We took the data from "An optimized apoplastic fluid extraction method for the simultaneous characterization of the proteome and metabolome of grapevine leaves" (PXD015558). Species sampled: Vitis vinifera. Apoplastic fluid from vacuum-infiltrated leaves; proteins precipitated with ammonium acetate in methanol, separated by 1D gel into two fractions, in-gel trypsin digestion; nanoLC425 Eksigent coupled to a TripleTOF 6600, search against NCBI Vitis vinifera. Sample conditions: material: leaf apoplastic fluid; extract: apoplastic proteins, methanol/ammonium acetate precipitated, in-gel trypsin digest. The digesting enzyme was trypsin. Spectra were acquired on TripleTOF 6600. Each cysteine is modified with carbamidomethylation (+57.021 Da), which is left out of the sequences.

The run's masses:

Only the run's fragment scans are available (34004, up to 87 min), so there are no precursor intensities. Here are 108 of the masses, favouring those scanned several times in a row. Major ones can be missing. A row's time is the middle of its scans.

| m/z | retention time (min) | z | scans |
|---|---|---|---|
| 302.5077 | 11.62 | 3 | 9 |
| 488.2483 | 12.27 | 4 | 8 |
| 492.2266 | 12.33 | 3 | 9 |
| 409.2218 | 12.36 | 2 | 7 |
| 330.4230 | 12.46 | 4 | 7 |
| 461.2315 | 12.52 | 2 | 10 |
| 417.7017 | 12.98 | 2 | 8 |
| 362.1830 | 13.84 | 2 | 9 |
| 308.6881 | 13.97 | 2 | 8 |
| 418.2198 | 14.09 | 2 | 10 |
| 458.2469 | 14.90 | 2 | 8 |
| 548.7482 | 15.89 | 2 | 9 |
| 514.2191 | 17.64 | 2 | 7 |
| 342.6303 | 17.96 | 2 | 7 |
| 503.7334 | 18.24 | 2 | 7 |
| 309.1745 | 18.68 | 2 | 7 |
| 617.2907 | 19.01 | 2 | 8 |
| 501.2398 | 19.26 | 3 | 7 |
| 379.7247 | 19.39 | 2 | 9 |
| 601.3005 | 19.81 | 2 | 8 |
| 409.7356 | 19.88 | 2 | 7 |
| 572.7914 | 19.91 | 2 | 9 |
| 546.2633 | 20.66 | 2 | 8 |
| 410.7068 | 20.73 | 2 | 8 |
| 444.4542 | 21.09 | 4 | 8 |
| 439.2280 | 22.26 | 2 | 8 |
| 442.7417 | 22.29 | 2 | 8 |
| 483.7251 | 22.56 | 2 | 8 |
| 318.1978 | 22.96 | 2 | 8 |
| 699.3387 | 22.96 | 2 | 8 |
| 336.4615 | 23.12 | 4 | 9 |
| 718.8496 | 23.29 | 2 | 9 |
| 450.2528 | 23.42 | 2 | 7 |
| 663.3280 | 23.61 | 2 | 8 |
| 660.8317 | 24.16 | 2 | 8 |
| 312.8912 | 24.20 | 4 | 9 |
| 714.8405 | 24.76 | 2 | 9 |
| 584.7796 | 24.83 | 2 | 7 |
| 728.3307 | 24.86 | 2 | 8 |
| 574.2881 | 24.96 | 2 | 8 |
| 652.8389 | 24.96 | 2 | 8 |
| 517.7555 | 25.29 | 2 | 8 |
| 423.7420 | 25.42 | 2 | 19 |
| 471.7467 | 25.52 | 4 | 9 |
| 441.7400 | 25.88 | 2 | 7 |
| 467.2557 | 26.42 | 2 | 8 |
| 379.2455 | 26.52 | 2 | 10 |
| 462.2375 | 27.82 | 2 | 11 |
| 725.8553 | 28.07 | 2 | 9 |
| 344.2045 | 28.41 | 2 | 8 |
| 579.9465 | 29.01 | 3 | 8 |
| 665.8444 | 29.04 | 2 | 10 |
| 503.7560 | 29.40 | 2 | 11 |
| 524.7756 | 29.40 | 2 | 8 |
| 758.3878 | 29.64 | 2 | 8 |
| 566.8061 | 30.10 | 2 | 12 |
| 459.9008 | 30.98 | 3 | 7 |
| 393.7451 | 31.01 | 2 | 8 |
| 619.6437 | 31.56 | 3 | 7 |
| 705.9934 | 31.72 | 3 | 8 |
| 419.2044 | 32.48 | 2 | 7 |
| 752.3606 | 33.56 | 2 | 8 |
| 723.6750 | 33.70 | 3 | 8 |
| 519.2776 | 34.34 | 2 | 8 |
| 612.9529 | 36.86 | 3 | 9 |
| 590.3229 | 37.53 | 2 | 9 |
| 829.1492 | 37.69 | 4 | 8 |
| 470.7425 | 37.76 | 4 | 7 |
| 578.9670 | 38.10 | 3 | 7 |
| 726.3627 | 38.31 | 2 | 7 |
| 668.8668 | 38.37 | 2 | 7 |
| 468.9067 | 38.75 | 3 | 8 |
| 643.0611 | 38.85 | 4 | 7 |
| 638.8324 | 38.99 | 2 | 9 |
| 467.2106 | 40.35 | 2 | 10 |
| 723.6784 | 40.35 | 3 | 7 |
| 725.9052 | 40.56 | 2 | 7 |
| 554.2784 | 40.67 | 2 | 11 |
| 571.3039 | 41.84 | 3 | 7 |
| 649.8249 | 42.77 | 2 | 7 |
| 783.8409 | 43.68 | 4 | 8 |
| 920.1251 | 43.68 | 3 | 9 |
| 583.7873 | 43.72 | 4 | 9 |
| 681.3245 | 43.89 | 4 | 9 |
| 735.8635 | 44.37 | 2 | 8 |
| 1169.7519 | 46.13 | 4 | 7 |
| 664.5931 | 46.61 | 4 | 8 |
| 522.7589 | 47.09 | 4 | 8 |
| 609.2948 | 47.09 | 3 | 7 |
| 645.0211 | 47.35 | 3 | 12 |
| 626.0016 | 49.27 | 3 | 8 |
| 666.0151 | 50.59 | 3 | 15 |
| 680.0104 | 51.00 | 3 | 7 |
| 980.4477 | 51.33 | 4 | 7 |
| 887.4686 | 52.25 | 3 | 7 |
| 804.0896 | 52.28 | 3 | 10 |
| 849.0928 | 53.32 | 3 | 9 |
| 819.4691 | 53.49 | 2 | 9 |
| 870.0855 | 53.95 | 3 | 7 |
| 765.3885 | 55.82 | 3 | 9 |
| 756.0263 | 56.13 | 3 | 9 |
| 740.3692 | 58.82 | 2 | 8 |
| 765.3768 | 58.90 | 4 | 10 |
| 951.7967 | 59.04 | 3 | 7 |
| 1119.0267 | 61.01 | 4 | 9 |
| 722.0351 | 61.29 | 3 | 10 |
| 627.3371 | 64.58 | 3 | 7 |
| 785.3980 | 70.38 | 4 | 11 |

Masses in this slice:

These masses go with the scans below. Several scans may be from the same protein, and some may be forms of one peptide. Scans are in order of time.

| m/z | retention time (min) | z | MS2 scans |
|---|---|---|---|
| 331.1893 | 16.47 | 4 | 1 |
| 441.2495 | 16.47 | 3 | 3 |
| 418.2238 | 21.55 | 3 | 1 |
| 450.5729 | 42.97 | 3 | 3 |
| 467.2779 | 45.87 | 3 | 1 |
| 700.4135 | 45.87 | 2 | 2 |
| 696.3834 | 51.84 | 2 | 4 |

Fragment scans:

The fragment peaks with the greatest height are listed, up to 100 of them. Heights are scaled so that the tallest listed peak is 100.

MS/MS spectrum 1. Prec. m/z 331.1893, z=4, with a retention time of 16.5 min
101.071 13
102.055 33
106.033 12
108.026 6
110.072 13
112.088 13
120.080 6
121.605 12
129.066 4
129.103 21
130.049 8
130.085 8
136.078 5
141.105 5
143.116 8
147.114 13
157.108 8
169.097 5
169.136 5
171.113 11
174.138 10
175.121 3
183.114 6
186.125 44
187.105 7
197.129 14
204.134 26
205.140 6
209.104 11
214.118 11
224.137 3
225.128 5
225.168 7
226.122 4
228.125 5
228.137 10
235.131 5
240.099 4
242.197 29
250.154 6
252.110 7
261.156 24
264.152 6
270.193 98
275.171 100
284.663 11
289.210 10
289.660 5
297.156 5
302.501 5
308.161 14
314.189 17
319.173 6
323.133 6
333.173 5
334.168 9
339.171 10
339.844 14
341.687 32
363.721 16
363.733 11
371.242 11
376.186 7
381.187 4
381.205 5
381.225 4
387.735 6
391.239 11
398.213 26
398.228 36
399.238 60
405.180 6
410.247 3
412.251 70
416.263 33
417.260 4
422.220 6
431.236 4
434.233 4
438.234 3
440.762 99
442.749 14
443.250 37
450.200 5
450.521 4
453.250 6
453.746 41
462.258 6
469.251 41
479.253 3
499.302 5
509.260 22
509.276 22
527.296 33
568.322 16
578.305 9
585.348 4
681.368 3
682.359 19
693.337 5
Peptide matches:
* RLEQLNVAHNK (prob. 0.99)
Source protein: Cell wall hydroxyproline-rich glycoprotein (LRX6_1, A0A438F6V3)
Assignments:
101.071	Imm-Q
102.055	Imm-E
110.072	Imm-H
112.088	Imm-R-NH3
129.103	y1-H2O
130.085	y1-NH3
147.114	y1
228.125	y6³⁺
235.131	y4²⁺
242.197	a2
261.156	y2
264.152	b4²⁺
270.193	b2
284.663	y5²⁺
333.173	y6-NH3²⁺
341.687	y6²⁺
371.242	a3
381.187	y3-NH3
381.225	b3-H2O
398.213	y3
398.228	y7²⁺
399.238	b3
422.220	internal-NVAH
462.258	y8²⁺
469.251	y4
499.302	a4
509.276	b4-H2O
527.296	b4
568.322	y5
682.359	y6

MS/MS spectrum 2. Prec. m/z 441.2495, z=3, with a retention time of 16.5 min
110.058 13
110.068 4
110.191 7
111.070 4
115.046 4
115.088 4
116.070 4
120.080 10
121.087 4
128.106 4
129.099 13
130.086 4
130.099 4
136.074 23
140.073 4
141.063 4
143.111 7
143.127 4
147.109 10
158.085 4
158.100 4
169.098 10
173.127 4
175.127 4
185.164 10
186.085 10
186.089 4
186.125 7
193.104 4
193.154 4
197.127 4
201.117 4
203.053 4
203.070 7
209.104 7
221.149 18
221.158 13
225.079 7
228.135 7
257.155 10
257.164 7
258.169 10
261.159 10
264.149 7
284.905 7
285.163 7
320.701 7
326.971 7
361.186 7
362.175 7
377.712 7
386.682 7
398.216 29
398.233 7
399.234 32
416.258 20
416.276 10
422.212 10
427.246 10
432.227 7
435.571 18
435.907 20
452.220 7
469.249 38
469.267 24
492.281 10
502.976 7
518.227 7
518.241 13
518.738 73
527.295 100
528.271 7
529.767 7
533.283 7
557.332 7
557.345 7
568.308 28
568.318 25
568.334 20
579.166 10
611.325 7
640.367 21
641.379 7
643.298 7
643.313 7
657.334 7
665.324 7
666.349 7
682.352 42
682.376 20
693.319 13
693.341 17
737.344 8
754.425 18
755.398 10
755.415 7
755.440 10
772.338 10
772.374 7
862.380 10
Same neutral mass as scan 1, in a different charge state and at about the same time. Shared peaks include scan 1's b4²⁺, y1, y2, y3, y4, y5, y6 and y7²⁺.
Peptide matches:
* RLEQLNVAHNK (prob. 0.99)
Source protein: Cell wall hydroxyproline-rich glycoprotein (LRX6_1, A0A438F6V3)
Assignments:
129.099	y1-H2O
130.086	y1-NH3
147.109	y1
261.159	y2
264.149	b4²⁺
320.701	b5²⁺
377.712	b6²⁺
398.216	y3
398.233	y7²⁺
399.234	b3
422.212	internal-NVAH
427.246	b7²⁺
435.571	prec-NH3³⁺
435.907	prec-NH3³⁺ iso1
452.220	y4-NH3
469.249	y4
527.295	b4
568.318	y5
640.367	b5
641.379	b5 iso1
665.324	y6-NH3
682.352	y6
754.425	b6
755.415	b6 iso1
755.440	b6 iso1

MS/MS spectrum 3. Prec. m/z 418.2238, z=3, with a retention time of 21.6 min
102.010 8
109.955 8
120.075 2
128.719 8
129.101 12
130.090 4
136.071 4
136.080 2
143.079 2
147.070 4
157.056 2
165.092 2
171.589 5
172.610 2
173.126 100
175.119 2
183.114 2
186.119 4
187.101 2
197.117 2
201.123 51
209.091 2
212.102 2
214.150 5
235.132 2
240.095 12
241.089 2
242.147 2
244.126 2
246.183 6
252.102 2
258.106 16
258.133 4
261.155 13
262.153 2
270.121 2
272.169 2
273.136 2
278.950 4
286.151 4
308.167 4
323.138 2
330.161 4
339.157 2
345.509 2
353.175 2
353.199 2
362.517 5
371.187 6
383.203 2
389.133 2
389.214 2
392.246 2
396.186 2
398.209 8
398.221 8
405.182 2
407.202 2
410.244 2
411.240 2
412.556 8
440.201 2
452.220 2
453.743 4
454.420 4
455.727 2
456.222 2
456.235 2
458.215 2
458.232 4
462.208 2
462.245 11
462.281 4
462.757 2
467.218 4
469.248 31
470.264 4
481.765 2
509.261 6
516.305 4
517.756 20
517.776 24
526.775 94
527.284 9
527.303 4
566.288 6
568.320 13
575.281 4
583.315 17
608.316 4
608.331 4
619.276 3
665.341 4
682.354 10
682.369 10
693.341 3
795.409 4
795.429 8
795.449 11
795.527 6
Peptide matches:
* SLEQLNVAHNK (prob. 0.90)
Source protein: a variant or close relative of Cell wall hydroxyproline-rich glycoprotein (LRX6_1, A0A438F6V3)
Assignments:
129.101	y1-H2O
130.090	y1-NH3
173.126	a2
183.114	b2-H2O
201.123	b2
214.150	internal-QL-CO
235.132	y4²⁺
240.095	internal-EQ-H2O
242.147	internal-QL
244.126	y2-NH3
258.106	internal-EQ
261.155	y2
262.153	y2 iso1
308.167	internal-VAH
330.161	b3
353.175	internal-LEQ-H2O
371.187	internal-LEQ
389.214	y10³⁺
398.209	y3
398.221	y7²⁺
412.556	prec-NH3³⁺
440.201	b4-H2O
452.220	y4-NH3
453.743	y8-NH3²⁺
458.232	b4
462.245	y8²⁺
469.248	y4
517.776	y9-H2O²⁺
526.775	y9²⁺
527.284	y9²⁺ iso1
568.320	y5
583.315	y10²⁺
665.341	y6-NH3
682.369	y6
795.449	y7

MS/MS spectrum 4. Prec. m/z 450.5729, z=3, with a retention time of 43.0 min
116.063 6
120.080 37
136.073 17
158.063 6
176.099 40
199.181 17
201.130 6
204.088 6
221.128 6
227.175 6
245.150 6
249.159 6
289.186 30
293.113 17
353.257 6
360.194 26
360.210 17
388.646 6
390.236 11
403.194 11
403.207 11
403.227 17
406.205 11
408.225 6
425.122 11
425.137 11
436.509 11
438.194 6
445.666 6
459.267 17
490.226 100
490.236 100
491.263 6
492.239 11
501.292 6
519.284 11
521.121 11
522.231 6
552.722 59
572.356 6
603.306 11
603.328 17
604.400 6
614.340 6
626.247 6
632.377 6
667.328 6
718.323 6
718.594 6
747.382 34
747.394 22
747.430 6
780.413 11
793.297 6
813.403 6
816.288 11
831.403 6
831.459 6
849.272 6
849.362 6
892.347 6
Peptide matches:
* LLYELDISNNR (prob. 0.99)
Source protein: Cell wall hydroxyproline-rich glycoprotein (LRX6_1, A0A438F6V3)
Assignments:
199.181	a2
227.175	b2
390.236	b3
403.207	y3
406.205	internal-LYE
490.236	y4
519.284	b4
603.328	y5
614.340	b5-H2O
632.377	b5
718.323	y6
747.394	b6
813.403	y7-H2O
831.459	y7

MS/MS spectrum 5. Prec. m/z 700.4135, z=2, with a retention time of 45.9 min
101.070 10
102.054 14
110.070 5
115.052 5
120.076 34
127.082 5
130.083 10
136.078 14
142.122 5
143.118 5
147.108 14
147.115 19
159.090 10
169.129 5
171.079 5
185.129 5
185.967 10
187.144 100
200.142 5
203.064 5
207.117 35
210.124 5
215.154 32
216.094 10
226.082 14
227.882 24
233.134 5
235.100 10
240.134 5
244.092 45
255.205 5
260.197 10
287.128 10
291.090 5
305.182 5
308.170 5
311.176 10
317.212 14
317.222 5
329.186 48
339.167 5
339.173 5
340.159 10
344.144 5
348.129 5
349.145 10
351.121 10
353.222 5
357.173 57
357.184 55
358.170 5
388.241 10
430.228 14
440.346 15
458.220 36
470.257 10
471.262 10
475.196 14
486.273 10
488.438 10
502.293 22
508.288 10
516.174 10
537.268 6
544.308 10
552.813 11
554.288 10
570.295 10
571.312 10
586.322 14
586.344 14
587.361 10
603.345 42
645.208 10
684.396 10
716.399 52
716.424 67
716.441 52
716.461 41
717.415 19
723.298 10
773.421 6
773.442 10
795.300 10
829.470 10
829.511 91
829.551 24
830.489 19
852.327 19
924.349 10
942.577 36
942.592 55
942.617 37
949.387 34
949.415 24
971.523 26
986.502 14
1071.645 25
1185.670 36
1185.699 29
Peptide matches:
* TLNELIITNAGLK (prob. 0.99)
Source protein: Cell wall hydroxyproline-rich glycoprotein (LRX6_1, A0A438F6V3)
Assignments:
102.054	Imm-E
130.083	y1-NH3
147.115	y1
187.144	a2
260.197	y2
311.176	b3-H2O
317.222	y3
329.186	b3
339.167	internal-LNE-H2O
357.173	internal-LNE
388.241	y4
430.228	a4
458.220	b4
470.257	internal-LNEL
502.293	y5
554.288	b5-NH3
571.312	b5
586.322	y6-NH3
603.345	y6
684.396	b6
716.424	y7
717.415	y7 iso1
829.511	y8
942.592	y9
1071.645	y10
1185.670	y11

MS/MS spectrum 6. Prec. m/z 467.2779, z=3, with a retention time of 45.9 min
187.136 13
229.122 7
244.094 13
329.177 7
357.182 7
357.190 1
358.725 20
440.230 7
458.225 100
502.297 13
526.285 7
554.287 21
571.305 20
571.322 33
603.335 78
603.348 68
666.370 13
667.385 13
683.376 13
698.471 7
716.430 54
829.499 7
Same neutral mass as scan 5, in a different charge state and at about the same time. The peaks in common include that scan's b3, b4, b5, y5, y6, y7 and y8.
Peptide matches:
* TLNELIITNAGLK (prob. 0.99)
Source protein: Cell wall hydroxyproline-rich glycoprotein (LRX6_1, A0A438F6V3)
Assignments:
244.094	internal-NE
329.177	b3
357.182	internal-LNE
358.725	y7²⁺
458.225	b4
502.297	y5
554.287	b5-NH3
571.305	b5
603.348	y6
666.370	b6-H2O
667.385	b6-NH3
716.430	y7
829.499	y8

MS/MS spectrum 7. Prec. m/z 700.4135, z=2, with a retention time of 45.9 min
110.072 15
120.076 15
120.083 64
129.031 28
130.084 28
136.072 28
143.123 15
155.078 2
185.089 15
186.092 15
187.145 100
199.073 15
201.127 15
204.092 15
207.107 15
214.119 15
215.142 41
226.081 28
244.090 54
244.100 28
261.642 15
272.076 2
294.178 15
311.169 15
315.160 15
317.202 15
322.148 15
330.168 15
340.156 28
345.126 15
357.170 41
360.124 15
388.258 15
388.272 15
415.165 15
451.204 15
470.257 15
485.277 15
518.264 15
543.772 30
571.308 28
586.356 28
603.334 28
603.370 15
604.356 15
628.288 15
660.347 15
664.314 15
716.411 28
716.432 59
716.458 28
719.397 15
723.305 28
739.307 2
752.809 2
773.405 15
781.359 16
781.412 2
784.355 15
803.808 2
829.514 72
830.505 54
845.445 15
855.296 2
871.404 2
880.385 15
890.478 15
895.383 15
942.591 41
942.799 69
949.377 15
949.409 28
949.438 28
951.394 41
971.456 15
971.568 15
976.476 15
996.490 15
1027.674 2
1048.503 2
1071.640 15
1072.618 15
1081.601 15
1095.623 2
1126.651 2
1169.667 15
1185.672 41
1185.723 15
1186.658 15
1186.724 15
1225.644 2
Same precursor as scan 5 and at about the same time. The peaks in common include that scan's b5, y6, y7, y8, y9, y10 and y11.
Peptide matches:
* TLNELIITNAGLK (prob. 0.99)
Source protein: Cell wall hydroxyproline-rich glycoprotein (LRX6_1, A0A438F6V3)
Assignments:
130.084	y1-NH3
187.145	a2
215.142	b2
311.169	b3-H2O
357.170	internal-LNE
388.258	y4
470.257	internal-LNEL
485.277	y5-NH3
571.308	b5
603.334	y6
716.432	y7
829.514	y8
830.505	y8 iso1
942.591	y9
1071.640	y10
1185.672	y11
1186.658	y11 iso1

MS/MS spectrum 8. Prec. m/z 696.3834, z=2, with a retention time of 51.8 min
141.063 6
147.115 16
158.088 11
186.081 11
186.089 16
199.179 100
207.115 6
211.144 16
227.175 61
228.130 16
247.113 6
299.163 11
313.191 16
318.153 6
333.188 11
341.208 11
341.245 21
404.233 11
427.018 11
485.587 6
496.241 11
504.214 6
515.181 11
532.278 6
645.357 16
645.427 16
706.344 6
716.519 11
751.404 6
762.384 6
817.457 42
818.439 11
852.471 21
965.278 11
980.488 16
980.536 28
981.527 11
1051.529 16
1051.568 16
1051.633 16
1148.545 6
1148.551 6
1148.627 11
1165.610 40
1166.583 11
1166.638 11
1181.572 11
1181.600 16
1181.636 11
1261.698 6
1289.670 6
Peptide matches:
* ILNAYTALQAWK (prob. 0.90)
Source protein: Cell wall hydroxyproline-rich glycoprotein (LRX6_1, A0A438F6V3)
Assignments:
147.115	y1
186.089	internal-NA
199.179	a2
227.175	b2
228.130	internal-LN
313.191	internal-ALQ
333.188	y2
341.208	b3
404.233	y3
532.278	y4
645.357	y5
817.457	y7
980.536	y8
981.527	y8 iso1
1051.568	y9
1148.551	y10-NH3
1165.610	y10
1261.698	y11-NH3

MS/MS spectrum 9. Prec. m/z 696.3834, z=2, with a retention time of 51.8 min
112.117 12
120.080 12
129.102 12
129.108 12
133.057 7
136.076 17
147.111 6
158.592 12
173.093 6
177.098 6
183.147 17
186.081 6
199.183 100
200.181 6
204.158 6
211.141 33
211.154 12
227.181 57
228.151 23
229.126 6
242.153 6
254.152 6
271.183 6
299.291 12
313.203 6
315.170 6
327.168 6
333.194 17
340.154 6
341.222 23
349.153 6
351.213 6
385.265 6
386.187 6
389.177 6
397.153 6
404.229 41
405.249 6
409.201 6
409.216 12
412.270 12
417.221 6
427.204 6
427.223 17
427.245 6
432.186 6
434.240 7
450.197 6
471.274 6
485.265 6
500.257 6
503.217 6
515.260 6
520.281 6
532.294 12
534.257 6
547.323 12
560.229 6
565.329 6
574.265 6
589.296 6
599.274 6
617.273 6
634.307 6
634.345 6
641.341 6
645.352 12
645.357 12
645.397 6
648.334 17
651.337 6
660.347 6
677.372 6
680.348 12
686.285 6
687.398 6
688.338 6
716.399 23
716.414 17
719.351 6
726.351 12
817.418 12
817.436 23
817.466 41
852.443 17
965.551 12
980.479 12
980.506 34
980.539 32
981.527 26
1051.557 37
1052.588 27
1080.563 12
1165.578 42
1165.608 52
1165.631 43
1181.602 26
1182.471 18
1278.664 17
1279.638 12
The same precursor as scan 8 and at about the same time. Shared peaks include scan 8's b2, y1, y2, y3, y5, y7, y9 and y10.
Peptide matches:
* ILNAYTALQAWK (prob. 0.90)
Source protein: Cell wall hydroxyproline-rich glycoprotein (LRX6_1, A0A438F6V3)
Assignments:
129.102	y1-H2O
136.076	Imm-Y
147.111	y1
199.183	a2
227.181	b2
333.194	y2
341.222	b3
349.153	internal-NAY
386.187	internal-QAW
404.229	y3
412.270	b4
450.197	internal-NAYT
515.260	y4-NH3
532.294	y4
645.357	y5
687.398	prec-H2O²⁺
716.414	y6
817.466	y7
980.506	y8
1051.557	y9
1165.608	y10
1278.664	y11

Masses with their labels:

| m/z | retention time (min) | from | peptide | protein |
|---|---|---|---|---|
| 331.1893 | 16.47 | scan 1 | RLEQLNVAHNK | Cell wall hydroxyproline-rich glycoprotein (A0A438F6V3) |
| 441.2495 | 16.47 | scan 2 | RLEQLNVAHNK | Cell wall hydroxyproline-rich glycoprotein (A0A438F6V3) |
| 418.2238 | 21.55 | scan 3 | SLEQLNVAHNK | a variant or close relative of Cell wall hydroxyproline-rich glycoprotein (A0A438F6V3) |
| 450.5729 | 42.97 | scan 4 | LLYELDISNNR | Cell wall hydroxyproline-rich glycoprotein (A0A438F6V3) |
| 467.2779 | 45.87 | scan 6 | TLNELIITNAGLK | Cell wall hydroxyproline-rich glycoprotein (A0A438F6V3) |
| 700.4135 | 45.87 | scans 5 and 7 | TLNELIITNAGLK | Cell wall hydroxyproline-rich glycoprotein (A0A438F6V3) |
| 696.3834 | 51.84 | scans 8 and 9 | ILNAYTALQAWK | Cell wall hydroxyproline-rich glycoprotein (A0A438F6V3) |

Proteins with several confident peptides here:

- Scans 1, 2, 3, 4, 5, 6, 7, 8 and 9: 5 peptides of Cell wall hydroxyproline-rich glycoprotein (LRX6_1, A0A438F6V3) or of its close relatives.